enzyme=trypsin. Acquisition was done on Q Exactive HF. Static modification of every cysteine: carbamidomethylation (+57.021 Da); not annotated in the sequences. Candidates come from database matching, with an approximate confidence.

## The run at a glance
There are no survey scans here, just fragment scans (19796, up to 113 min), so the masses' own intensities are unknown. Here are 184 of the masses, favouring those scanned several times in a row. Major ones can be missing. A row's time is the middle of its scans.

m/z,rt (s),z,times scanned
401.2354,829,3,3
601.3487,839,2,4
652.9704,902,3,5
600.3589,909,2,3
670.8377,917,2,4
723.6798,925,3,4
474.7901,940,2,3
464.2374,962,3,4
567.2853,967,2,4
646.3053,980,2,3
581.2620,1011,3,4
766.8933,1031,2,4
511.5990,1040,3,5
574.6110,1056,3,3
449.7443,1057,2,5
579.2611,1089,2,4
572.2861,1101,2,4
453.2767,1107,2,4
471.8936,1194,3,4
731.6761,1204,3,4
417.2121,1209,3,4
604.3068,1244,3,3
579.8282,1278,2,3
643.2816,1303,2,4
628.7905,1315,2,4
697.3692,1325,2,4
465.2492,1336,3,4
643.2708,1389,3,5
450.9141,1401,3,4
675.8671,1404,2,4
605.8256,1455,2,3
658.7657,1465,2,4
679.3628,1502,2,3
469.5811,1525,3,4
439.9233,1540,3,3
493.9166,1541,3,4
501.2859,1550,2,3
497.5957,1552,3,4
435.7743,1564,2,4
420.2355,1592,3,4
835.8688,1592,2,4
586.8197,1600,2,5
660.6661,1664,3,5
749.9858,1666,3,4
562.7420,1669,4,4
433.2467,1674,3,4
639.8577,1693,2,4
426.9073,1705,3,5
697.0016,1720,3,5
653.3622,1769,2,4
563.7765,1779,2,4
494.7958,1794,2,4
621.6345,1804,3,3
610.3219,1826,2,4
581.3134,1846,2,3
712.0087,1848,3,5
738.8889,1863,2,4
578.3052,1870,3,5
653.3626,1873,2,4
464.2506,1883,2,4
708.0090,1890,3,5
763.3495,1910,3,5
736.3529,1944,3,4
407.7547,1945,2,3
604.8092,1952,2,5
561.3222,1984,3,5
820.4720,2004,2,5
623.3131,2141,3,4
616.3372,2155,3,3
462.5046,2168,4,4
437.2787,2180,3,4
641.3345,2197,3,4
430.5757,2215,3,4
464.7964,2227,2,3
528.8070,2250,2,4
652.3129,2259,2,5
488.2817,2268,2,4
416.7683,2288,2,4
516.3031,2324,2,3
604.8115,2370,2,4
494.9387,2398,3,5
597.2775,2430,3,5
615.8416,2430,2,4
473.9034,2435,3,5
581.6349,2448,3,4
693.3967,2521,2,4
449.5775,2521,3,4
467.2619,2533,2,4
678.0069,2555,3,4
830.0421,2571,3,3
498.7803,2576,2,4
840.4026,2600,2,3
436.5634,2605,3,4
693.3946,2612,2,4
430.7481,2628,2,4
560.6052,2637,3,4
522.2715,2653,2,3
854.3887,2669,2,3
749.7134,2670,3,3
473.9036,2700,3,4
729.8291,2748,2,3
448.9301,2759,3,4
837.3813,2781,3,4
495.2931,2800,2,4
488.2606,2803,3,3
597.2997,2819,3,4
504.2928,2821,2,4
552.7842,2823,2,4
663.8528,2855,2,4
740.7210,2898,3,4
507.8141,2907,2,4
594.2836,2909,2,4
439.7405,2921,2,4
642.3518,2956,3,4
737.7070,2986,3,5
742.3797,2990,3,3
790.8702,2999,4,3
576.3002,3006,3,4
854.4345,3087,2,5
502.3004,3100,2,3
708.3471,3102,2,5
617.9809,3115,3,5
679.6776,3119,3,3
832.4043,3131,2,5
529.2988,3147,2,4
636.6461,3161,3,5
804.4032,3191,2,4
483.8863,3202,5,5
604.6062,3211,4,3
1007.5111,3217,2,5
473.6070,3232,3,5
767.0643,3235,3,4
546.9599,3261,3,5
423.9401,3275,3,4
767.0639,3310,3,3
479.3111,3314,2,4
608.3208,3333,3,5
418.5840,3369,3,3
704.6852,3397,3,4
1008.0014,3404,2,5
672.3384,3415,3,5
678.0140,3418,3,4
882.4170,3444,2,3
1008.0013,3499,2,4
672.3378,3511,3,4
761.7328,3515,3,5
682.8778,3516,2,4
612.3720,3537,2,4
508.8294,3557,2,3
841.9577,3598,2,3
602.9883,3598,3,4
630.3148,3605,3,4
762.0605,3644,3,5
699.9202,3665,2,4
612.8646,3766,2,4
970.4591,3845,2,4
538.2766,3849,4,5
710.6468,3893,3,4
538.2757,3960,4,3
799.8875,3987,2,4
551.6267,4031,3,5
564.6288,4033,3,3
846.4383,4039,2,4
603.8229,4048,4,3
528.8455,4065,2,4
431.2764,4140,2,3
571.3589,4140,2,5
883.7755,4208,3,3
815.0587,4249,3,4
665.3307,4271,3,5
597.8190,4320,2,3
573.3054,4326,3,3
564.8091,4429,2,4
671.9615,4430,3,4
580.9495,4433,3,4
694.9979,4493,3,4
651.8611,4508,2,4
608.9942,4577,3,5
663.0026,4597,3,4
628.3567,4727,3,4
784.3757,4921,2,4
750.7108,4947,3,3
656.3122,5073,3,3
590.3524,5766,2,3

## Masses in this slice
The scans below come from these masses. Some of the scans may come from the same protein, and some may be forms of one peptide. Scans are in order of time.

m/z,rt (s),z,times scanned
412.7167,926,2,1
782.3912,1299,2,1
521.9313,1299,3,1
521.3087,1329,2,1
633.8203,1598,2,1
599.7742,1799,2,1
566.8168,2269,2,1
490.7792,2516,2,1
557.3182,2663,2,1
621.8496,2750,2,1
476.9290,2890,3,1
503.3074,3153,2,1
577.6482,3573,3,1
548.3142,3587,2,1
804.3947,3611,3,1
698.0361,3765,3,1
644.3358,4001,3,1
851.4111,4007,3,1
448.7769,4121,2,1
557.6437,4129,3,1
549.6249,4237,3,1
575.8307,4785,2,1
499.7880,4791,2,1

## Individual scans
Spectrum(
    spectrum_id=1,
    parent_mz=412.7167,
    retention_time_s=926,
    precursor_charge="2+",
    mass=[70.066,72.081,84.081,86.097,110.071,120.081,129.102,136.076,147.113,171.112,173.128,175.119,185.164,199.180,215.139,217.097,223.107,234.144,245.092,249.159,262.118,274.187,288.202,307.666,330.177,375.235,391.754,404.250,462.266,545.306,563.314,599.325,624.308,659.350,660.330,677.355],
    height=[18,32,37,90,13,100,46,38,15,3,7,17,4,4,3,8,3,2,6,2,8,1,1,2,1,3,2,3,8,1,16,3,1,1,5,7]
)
Interpretation: FNTSTVR - confident
Peaks accounted for: 72.081: imm(V), 120.081: imm(F), 175.119: y1, 245.092: b2-17, 262.118: b2, 274.187: y2, 330.177: y6-18^2, 375.235: y3, 462.266: y4, 545.306: y5-18, 563.314: y5, 659.350: y6-18, 660.330: y6-17, 677.355: y6

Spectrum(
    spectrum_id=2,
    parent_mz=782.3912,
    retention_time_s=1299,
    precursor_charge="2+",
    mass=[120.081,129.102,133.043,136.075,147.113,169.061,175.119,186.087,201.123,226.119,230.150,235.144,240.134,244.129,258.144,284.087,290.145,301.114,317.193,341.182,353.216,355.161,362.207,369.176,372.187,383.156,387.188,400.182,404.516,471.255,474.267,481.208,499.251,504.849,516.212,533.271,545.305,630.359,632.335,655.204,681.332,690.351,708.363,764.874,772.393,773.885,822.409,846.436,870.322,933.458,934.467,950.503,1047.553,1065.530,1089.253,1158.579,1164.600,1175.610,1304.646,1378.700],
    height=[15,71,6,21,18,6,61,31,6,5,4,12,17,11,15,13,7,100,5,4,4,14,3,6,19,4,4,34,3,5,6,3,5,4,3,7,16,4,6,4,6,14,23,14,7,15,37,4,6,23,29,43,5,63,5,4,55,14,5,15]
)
Interpretation: GQDVVDKNYAAIDR - confident
Peaks accounted for: 136.075: imm(Y), 169.061: b2-17, 175.119: y1, 186.087: b2, 244.129: int(DK), 284.087: b3-17, 290.145: y2, 301.114: b3, 372.187: a4, 383.156: b4-17, 400.182: b4, 471.255: a5, 474.267: y4, 499.251: b5, 533.271: y9^2, 545.305: y5, 632.335: y11^2, 681.332: y12-17^2, 690.351: y6-18, 708.363: y6, 822.409: y7, 950.503: y8, 1065.530: y9, 1164.600: y10, 1378.700: y12

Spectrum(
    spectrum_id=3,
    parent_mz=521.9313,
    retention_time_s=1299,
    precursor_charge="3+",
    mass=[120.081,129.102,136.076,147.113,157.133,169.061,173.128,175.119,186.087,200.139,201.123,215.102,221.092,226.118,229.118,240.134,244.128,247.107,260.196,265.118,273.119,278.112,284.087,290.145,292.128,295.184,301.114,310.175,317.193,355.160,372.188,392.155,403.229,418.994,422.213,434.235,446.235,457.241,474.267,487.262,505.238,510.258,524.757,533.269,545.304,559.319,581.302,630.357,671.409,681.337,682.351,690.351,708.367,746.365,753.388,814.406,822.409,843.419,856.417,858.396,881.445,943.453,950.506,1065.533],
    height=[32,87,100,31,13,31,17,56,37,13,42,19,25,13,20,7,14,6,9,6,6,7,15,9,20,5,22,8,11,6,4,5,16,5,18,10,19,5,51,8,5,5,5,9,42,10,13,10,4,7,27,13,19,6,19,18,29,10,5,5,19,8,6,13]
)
Same neutral mass as scan 2, at another charge and at about the same time. Shared peaks include scan 2's y2, y4, y5, y6, y7, y8, y9 and y9^2.
Interpretation: GQDVVDKNYAAIDR - confident
Peaks accounted for: 136.076: imm(Y), 169.061: b2-17, 175.119: y1, 186.087: b2, 201.123: int(ID-28), 215.102: int(DV), 229.118: int(ID), 244.128: int(DK), 273.119: a3, 278.112: int(NY), 284.087: b3-17, 290.145: y2, 301.114: b3, 403.229: y3, 457.241: y4-17, 474.267: y4, 524.757: y9-17^2, 533.269: y9^2, 545.304: y5, 681.337: y12-17^2, 690.351: y6-18, 708.367: y6, 822.409: y7, 856.417: b8, 950.506: y8, 1065.533: y9
Probable co-eluting peptide: YGAATFTSAR (2+), giving 221.092: b2, 292.128: b3, 434.235: y4, 581.302: y5, 682.351: y6, 753.388: y7, 881.445: y9

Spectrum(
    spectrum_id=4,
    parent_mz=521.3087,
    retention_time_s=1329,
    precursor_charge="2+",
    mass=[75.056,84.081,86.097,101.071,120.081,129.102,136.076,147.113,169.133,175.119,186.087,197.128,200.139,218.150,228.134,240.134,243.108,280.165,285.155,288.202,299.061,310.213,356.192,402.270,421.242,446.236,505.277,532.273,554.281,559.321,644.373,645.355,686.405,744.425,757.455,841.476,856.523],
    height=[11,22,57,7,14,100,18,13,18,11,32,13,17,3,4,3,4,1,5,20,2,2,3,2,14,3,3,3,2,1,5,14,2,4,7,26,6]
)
Interpretation: GQVLNQIAAK - confident
Peaks accounted for: 84.081: imm(K-17), 86.097: imm(L/I), 101.071: imm(Q), 129.102: y1-18, 147.113: y1, 186.087: b2, 200.139: y2-18, 218.150: y2, 285.155: b3, 356.192: int(LNQ), 402.270: y4, 644.373: y6, 757.455: y7, 856.523: y8

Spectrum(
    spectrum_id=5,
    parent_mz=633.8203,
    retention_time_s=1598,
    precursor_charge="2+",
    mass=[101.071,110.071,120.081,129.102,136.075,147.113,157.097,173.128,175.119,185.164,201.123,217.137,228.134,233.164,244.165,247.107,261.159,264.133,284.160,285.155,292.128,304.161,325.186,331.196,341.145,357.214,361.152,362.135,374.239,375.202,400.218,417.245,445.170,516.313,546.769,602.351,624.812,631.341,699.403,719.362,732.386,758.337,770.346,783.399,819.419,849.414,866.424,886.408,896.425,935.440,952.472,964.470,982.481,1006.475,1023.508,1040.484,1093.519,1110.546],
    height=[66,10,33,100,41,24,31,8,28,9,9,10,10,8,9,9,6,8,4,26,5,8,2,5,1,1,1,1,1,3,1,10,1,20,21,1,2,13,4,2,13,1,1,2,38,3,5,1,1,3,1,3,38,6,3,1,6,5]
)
Interpretation: GVQYSTDVIER - confident
Peaks accounted for: 101.071: imm(Q), 129.102: a2, 136.075: imm(Y), 157.097: b2, 175.119: y1, 228.134: int(VQ), 264.133: int(QY-28), 285.155: b3, 292.128: int(QY), 304.161: y2, 400.218: y3-17, 417.245: y3, 516.313: y4, 546.769: y9-18^2, 624.812: parent-18^2, 631.341: y5, 732.386: y6, 819.419: y7, 964.470: y8-18, 982.481: y8, 1093.519: y9-17, 1110.546: y9

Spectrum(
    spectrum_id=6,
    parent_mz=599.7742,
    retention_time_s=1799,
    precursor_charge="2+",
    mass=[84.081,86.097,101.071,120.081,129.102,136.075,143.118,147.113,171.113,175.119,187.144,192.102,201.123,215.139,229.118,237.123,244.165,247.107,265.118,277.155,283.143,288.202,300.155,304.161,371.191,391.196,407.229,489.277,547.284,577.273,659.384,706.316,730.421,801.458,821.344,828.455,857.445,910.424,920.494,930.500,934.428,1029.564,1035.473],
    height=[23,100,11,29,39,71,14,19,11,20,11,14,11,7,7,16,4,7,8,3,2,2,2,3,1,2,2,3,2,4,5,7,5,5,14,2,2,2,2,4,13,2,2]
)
Interpretation: YTIDECLER - confident
Peaks accounted for: 86.097: imm(L/I), 136.075: imm(Y), 175.119: y1, 187.144: int(TI-28), 201.123: int(ID-28), 215.139: int(TI), 229.118: int(ID), 237.123: a2, 247.107: b2-18, 265.118: b2, 304.161: y2, 577.273: y4, 706.316: y5, 821.344: y6, 934.428: y7, 1035.473: y8

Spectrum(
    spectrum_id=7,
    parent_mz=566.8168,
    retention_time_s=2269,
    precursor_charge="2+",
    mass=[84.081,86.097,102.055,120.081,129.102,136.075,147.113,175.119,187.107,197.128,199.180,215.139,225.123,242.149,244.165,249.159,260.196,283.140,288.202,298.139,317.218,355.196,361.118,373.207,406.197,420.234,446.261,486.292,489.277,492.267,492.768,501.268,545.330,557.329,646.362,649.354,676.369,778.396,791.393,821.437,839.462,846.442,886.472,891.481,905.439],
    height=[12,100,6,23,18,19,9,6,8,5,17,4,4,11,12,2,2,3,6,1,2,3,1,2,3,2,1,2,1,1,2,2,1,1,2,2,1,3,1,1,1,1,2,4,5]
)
Interpretation: IQIEYIEPK - confident
Peaks accounted for: 84.081: imm(K-17), 86.097: imm(L/I), 102.055: imm(E), 129.102: y1-18, 136.075: imm(Y), 147.113: y1, 225.123: b2-17, 242.149: b2, 244.165: y2, 355.196: y3-18, 373.207: y3, 406.197: int(IEY), 486.292: y4, 501.268: y8-18^2, 649.354: y5, 778.396: y6, 891.481: y7

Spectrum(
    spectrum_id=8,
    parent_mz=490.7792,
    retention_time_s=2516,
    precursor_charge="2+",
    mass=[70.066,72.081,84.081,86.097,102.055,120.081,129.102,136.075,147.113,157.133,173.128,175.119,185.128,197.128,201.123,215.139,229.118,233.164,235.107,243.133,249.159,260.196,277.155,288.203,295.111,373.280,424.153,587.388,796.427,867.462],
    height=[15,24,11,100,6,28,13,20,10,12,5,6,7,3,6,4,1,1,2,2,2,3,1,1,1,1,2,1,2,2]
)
Interpretation: LAFIM[Oxidation]ELK - tentative; else LAEMYLIK - doubtful
More than one peptide fits the precursor and some of the fragments.
Peaks accounted for under the best match: 84.081: imm(K-17), 86.097: imm(L/I), 102.055: imm(E), 120.081: imm(F), 129.102: y1-18, 147.113: y1, 157.133: a2, 185.128: b2, 215.139: int(EL-28), 243.133: int(EL), 260.196: y2, 796.427: y6, 867.462: y7

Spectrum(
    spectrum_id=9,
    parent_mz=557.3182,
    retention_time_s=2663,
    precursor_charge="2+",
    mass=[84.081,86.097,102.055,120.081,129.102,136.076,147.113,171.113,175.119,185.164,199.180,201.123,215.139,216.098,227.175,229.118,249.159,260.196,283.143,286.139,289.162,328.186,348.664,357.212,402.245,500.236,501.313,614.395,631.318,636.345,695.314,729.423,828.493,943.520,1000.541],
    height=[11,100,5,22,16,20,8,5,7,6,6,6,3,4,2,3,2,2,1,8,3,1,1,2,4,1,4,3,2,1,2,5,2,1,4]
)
Interpretation: IGDVDIVIGGR - confident
Peaks accounted for: 86.097: imm(L/I), 171.113: b2, 175.119: y1, 201.123: int(DI-28), 229.118: int(DI), 286.139: b3, 289.162: y3, 328.186: int(VDI), 402.245: y4, 500.236: b5, 501.313: y5, 614.395: y6, 729.423: y7, 828.493: y8, 943.520: y9, 1000.541: y10

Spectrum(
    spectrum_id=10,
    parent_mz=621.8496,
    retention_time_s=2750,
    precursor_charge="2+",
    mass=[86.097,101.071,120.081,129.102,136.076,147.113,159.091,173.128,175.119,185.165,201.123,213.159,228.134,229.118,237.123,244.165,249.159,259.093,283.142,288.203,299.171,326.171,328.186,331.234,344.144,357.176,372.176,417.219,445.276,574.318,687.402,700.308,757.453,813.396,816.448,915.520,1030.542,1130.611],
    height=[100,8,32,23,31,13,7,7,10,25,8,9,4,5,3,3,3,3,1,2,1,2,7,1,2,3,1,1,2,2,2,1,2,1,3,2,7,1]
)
Interpretation: IVDVEIENLAK - confident
Peaks accounted for: 86.097: imm(L/I), 129.102: y1-18, 147.113: y1, 185.165: a2, 201.123: y2-17, 213.159: b2, 228.134: int(NL), 229.118: int(VE), 299.171: int(NLA), 328.186: b3, 331.234: y3, 344.144: int(DVE), 357.176: int(IEN), 372.176: int(EIE), 445.276: y4, 574.318: y5, 687.402: y6, 816.448: y7, 915.520: y8, 1030.542: y9

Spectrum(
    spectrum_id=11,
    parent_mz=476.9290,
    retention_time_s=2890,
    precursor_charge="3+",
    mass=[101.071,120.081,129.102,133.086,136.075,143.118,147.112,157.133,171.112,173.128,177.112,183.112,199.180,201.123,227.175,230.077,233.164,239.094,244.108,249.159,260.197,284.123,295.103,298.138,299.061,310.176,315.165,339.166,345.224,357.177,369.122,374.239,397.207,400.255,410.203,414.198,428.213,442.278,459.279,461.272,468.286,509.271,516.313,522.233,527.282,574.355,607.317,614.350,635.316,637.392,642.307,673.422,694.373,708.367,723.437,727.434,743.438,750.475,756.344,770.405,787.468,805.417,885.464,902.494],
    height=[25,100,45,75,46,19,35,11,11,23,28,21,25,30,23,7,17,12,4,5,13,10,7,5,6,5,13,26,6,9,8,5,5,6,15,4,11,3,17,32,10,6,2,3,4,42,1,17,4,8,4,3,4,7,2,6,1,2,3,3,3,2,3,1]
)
Interpretation: EVQAVDNVLSNIK - confident
Peaks accounted for: 101.071: imm(Q), 129.102: y1-18, 147.112: y1, 201.123: a2, 260.197: y2, 315.165: int(LSN), 339.166: b3-18, 357.177: b3, 374.239: y3, 410.203: b4-18, 414.198: int(QAVD), 428.213: b4, 461.272: y4, 509.271: b5-18, 527.282: b5, 574.355: y5, 642.307: b6, 673.422: y6, 756.344: b7, 787.468: y7, 885.464: y8-17, 902.494: y8

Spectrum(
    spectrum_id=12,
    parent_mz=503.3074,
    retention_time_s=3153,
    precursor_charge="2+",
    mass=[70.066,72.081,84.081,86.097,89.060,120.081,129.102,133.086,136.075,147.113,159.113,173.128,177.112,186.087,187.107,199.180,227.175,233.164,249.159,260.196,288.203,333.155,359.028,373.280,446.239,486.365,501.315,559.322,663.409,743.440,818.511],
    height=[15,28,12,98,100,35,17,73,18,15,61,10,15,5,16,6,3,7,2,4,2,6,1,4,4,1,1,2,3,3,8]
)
Interpretation: SVGFELLLK - tentative; else SVANFILIK via the M+1 peak - doubtful
More than one peptide fits the precursor and some of the fragments.
Peaks accounted for under the best match: 72.081: imm(V), 84.081: imm(K-17), 86.097: imm(L/I), 120.081: imm(F), 129.102: y1-18, 147.113: y1, 159.113: a2, 187.107: b2, 199.180: int(LL-28), 227.175: int(LL), 260.196: y2, 373.280: y3, 486.365: y4

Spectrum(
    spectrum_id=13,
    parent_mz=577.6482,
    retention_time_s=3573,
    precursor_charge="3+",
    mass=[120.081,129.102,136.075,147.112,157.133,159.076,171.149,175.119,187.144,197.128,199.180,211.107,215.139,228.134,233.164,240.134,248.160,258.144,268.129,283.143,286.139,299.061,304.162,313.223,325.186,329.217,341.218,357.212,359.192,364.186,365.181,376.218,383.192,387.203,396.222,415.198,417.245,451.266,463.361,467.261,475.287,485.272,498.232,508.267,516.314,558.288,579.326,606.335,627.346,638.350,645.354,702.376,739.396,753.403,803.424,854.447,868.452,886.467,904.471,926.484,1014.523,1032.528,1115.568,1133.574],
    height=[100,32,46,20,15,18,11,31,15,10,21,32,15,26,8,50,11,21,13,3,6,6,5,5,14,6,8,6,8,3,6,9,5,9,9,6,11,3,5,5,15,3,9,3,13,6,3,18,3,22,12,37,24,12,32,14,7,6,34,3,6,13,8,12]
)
Interpretation: ASVVGAITQTTGEVLER - confident
Peaks accounted for: 159.076: b2, 175.119: y1, 228.134: int(VGA), 240.134: b3-18, 258.144: b3, 268.129: int(GEV-18), 286.139: int(GEV), 304.162: y2, 329.217: a4, 341.218: int(VGAI), 357.212: b4, 396.222: b5-18, 417.245: y3, 467.261: b6-18, 485.272: b6, 516.314: y4, 558.288: y10-18^2, 627.346: y5-18, 645.354: y5, 702.376: y6, 803.424: y7, 886.467: y8-18, 904.471: y8, 1014.523: y9-18, 1032.528: y9, 1115.568: y10-18, 1133.574: y10

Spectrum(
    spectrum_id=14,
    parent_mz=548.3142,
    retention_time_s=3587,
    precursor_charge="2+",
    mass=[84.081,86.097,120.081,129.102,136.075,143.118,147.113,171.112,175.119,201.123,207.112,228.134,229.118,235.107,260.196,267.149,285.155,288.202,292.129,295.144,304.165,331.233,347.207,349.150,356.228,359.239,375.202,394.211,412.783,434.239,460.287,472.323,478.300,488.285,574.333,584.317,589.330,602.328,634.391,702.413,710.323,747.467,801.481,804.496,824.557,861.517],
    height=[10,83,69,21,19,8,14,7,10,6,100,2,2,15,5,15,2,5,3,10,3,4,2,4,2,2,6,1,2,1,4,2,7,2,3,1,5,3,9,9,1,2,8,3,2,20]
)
Interpretation: FFVLETIAR - confident
Peaks accounted for: 86.097: imm(L/I), 120.081: imm(F), 175.119: y1, 267.149: a2, 295.144: b2, 359.239: y3, 394.211: b3, 460.287: y4, 589.330: y5, 702.413: y6, 801.481: y7

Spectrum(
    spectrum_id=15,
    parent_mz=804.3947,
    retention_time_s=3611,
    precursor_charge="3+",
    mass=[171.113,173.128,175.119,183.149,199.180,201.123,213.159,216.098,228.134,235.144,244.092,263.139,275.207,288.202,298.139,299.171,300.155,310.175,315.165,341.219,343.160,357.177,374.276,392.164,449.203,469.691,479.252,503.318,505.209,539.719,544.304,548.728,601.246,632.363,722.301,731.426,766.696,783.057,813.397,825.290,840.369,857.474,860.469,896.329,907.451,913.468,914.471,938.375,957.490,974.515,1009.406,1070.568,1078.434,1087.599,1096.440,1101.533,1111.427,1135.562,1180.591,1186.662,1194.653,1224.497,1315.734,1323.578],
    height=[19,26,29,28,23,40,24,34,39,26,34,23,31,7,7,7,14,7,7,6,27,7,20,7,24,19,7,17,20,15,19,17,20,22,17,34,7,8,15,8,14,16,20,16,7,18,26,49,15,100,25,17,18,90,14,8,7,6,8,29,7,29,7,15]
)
Interpretation: LPMFGCTDATQ[Deamidated]VLNEVEEVKK via the M+2 peak - tentative; else LPMFGCTDATQVLNEVEEVKK via the M+3 peak - doubtful
Either deamidation, or the instrument picked a heavier isotope.
Peaks accounted for under the best match: 183.149: a2, 275.207: y2, 343.160: int(NEV), 357.177: int(LNE), 374.276: y3, 479.252: y8-17^2, 503.318: y4, 544.304: y9^2, 632.363: y5, 731.426: y6, 860.469: y7, 957.490: y8-17, 974.515: y8, 1070.568: y9-17, 1087.599: y9, 1186.662: y10

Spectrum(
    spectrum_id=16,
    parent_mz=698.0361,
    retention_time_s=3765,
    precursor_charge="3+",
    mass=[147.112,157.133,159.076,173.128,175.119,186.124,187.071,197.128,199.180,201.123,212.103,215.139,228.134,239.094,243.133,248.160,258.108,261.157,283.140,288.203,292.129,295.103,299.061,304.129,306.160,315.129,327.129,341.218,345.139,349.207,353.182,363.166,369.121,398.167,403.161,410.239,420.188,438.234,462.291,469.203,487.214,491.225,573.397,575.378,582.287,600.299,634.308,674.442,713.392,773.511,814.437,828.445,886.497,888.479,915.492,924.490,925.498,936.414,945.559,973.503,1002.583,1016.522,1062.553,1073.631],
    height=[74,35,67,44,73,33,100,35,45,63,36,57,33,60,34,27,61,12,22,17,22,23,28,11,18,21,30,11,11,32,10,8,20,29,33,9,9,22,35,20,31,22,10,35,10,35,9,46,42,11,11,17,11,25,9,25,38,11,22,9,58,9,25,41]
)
Interpretation: DAASAAIYGAEAGNGVVLITTK - confident
Peaks accounted for: 147.112: y1, 159.076: a2, 187.071: b2, 248.160: y2, 258.108: b3, 292.129: int(YGA), 327.129: b4-18, 345.139: b4, 349.207: y3, 398.167: b5-18, 462.291: y4, 469.203: b6-18, 487.214: b6, 575.378: y5, 582.287: b7-18, 600.299: b7, 674.442: y6, 773.511: y7

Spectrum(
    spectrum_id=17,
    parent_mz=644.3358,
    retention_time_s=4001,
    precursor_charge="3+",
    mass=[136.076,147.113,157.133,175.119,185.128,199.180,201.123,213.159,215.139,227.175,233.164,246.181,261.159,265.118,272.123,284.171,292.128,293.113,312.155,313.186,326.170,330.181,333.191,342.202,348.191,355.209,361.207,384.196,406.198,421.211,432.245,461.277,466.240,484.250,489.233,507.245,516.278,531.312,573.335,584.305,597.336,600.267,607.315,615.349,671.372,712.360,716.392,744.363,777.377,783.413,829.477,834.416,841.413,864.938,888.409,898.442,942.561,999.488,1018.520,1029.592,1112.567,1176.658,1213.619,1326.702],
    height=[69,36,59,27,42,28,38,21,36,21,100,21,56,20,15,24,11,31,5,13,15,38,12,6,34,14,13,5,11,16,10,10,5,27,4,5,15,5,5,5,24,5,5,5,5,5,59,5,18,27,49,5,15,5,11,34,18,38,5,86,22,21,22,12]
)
Interpretation: LAQYELTLTDWIEAHK - confident
Peaks accounted for: 136.076: imm(Y), 147.113: y1, 157.133: a2, 185.128: b2, 284.171: y2, 313.186: b3, 355.209: y3, 406.198: int(YEL), 466.240: y4-18, 484.250: y4, 507.245: int(YELT), 597.336: y5, 607.315: y10^2, 783.413: y6, 864.938: y14-18^2, 898.442: y7, 999.488: y8, 1112.567: y9, 1213.619: y10, 1326.702: y11

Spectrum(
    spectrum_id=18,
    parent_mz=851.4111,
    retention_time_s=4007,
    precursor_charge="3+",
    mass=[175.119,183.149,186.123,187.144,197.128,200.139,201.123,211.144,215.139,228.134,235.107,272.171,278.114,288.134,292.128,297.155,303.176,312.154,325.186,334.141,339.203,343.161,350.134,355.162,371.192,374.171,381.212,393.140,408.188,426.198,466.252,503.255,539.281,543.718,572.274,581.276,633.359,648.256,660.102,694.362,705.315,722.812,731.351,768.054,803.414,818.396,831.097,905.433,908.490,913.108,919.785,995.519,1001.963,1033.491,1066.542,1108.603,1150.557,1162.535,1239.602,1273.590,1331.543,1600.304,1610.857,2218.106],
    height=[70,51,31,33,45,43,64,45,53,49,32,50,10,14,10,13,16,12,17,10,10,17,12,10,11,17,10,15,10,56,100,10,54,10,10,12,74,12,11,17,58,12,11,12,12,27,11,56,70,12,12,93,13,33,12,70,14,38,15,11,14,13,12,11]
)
Interpretation: GKQ[Deamidated]QEEENEGSNILSGFAPEFLK - tentative; else GKQQ[Deamidated]EEENEGSNILSGFAPEFLK - doubtful; else GKQQEEENEGSN[Deamidated]ILSGFAPEFLK - doubtful; else GKQQEEEN[Deamidated]EGSNILSGFAPEFLK - doubtful
The peaks do not settle the modification site.
Peaks accounted for under the best match: 186.123: b2, 292.128: int(SGF), 297.155: b3-18, 374.171: int(PEF), 426.198: b4-17, 633.359: y5, 722.812: b13^2, 908.490: y8, 995.519: y9, 1108.603: y10, 1331.543: b12

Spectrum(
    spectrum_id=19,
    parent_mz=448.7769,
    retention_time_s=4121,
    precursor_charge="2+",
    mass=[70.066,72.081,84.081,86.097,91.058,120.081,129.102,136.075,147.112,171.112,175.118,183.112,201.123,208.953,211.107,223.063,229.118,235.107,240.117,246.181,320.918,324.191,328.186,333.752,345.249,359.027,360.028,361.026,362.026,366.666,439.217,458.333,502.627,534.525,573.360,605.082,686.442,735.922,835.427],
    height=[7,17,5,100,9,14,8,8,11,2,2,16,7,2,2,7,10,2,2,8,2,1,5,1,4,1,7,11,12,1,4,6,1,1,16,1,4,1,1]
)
Interpretation: [Gln->pyro-Glu]-QVIDLVVK - confident
Peaks accounted for: 72.081: imm(V), 84.081: imm(K-17), 86.097: imm(L/I), 129.102: y1-18, 147.112: y1, 183.112: a2, 201.123: int(ID-28), 211.107: b2, 229.118: int(ID), 246.181: y2, 324.191: b3, 328.186: int(VID), 345.249: y3, 439.217: b4, 458.333: y4, 573.360: y5, 686.442: y6

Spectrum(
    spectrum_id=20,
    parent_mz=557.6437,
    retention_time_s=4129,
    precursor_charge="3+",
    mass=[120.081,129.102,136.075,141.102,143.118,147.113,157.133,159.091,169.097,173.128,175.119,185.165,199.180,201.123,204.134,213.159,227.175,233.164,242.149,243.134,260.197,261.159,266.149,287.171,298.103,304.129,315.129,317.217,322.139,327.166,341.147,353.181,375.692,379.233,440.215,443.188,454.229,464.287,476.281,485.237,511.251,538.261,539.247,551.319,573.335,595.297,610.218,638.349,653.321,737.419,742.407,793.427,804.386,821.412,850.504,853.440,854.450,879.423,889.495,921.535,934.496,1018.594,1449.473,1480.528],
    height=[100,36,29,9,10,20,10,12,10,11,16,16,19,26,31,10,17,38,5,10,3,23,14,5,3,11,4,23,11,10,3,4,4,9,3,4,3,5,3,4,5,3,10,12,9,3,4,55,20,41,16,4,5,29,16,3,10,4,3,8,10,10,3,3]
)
Interpretation: LGANEAPPAIVSSFLGK - confident
Peaks accounted for: 120.081: imm(F), 129.102: y1-18, 141.102: int(AP-28), 143.118: a2, 147.113: y1, 169.097: int(AP), 185.165: int(IV-28), 204.134: y2, 213.159: int(IV), 233.164: int(FL-28), 242.149: b3, 261.159: int(FL), 266.149: int(APP), 304.129: int(SSF-18), 315.129: int(ANE), 317.217: y3, 322.139: int(SSF), 379.233: int(PPAI), 464.287: y4, 485.237: b5, 538.261: b6-18, 539.247: b6-17, 551.319: y5, 638.349: y6, 653.321: b7, 737.419: y7, 804.386: b9-17, 821.412: b9, 850.504: y8, 921.535: y9, 934.496: b10, 1018.594: y10

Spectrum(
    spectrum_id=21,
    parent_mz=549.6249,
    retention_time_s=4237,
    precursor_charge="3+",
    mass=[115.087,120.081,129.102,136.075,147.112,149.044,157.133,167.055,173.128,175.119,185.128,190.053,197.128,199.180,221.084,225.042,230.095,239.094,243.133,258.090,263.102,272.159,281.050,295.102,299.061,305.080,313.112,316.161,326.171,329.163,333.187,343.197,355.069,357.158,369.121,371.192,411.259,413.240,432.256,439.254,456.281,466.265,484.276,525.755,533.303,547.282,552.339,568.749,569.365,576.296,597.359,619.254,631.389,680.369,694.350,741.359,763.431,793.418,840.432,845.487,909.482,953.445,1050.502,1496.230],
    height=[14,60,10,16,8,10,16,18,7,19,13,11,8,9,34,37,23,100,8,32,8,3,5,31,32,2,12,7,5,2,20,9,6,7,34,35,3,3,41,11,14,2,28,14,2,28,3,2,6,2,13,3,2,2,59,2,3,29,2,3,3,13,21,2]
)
Interpretation: IAGELIPCVFDVSAR - confident
Peaks accounted for: 120.081: imm(F), 157.133: a2, 175.119: y1, 185.128: b2, 230.095: int(PC-28), 243.133: int(EL), 258.090: int(PC), 263.102: int(FD), 316.161: y3-17, 333.187: y3, 343.197: a4, 357.158: int(PCV), 371.192: b4, 413.240: int(GELI), 432.256: y4, 456.281: a5, 466.265: b5-18, 484.276: b5, 525.755: y9^2, 547.282: y5, 569.365: a6, 597.359: b6, 619.254: int(PCVFD), 694.350: y6, 793.418: y7, 953.445: y8, 1050.502: y9

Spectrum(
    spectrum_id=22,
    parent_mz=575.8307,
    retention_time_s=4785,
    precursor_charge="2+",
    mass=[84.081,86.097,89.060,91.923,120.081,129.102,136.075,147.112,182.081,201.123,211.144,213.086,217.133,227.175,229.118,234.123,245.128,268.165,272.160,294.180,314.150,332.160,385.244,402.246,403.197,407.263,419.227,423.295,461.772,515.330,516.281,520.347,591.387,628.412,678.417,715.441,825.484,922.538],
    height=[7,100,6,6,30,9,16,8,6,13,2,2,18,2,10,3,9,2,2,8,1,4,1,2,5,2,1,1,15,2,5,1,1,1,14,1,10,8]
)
Interpretation: IDPFSALIFK - confident
Peaks accounted for: 84.081: imm(K-17), 86.097: imm(L/I), 120.081: imm(F), 129.102: y1-18, 147.112: y1, 201.123: a2, 213.086: int(DP), 217.133: int(PF-28), 227.175: int(LI), 229.118: b2, 245.128: int(PF), 272.160: int(SAL), 294.180: y2, 314.150: int(PFS-18), 332.160: int(PFS), 385.244: int(SALI), 403.197: int(PFSA), 407.263: y3, 419.227: int(FSAL), 461.772: y8^2, 516.281: int(PFSAL), 520.347: y4, 591.387: y5, 678.417: y6, 825.484: y7, 922.538: y8

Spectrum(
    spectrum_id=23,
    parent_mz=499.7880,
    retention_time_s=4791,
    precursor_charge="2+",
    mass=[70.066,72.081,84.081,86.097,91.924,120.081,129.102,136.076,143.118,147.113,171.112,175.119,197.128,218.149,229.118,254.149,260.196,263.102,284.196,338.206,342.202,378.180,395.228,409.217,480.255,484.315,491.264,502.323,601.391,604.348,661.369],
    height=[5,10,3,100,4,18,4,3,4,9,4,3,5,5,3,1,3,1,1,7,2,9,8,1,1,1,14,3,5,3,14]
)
Interpretation: [Gln->pyro-Glu]-QLLGLICAK - confident
Peaks accounted for: 84.081: imm(K-17), 86.097: imm(L/I), 129.102: y1-18, 143.118: int(LG-28), 147.113: y1, 171.112: int(LG), 197.128: a2, 218.149: y2, 284.196: int(LLG), 338.206: b3, 378.180: y3, 395.228: b4, 491.264: y4, 604.348: y5, 661.369: y6

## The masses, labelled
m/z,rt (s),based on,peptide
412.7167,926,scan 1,FNTSTVR
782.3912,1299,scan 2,GQDVVDKNYAAIDR
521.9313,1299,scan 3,GQDVVDKNYAAIDR
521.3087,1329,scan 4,GQVLNQIAAK
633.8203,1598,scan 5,GVQYSTDVIER
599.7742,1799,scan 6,YTIDECLER
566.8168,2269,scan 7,IQIEYIEPK
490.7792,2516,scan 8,LAFIM[Oxidation]ELK (uncertain)
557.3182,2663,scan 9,IGDVDIVIGGR
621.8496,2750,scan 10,IVDVEIENLAK
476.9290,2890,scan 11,EVQAVDNVLSNIK
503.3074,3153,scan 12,SVGFELLLK (uncertain)
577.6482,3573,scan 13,ASVVGAITQTTGEVLER
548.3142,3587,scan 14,FFVLETIAR
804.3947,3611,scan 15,LPMFGCTDATQ[Deamidated]VLNEVEEVKK via the M+2 peak (uncertain)
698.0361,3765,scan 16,DAASAAIYGAEAGNGVVLITTK
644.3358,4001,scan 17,LAQYELTLTDWIEAHK
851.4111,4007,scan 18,GKQ[Deamidated]QEEENEGSNILSGFAPEFLK (site uncertain)
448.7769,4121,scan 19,[Gln->pyro-Glu]-QVIDLVVK
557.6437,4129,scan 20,LGANEAPPAIVSSFLGK
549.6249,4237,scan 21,IAGELIPCVFDVSAR
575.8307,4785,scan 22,IDPFSALIFK
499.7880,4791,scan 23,[Gln->pyro-Glu]-QLLGLICAK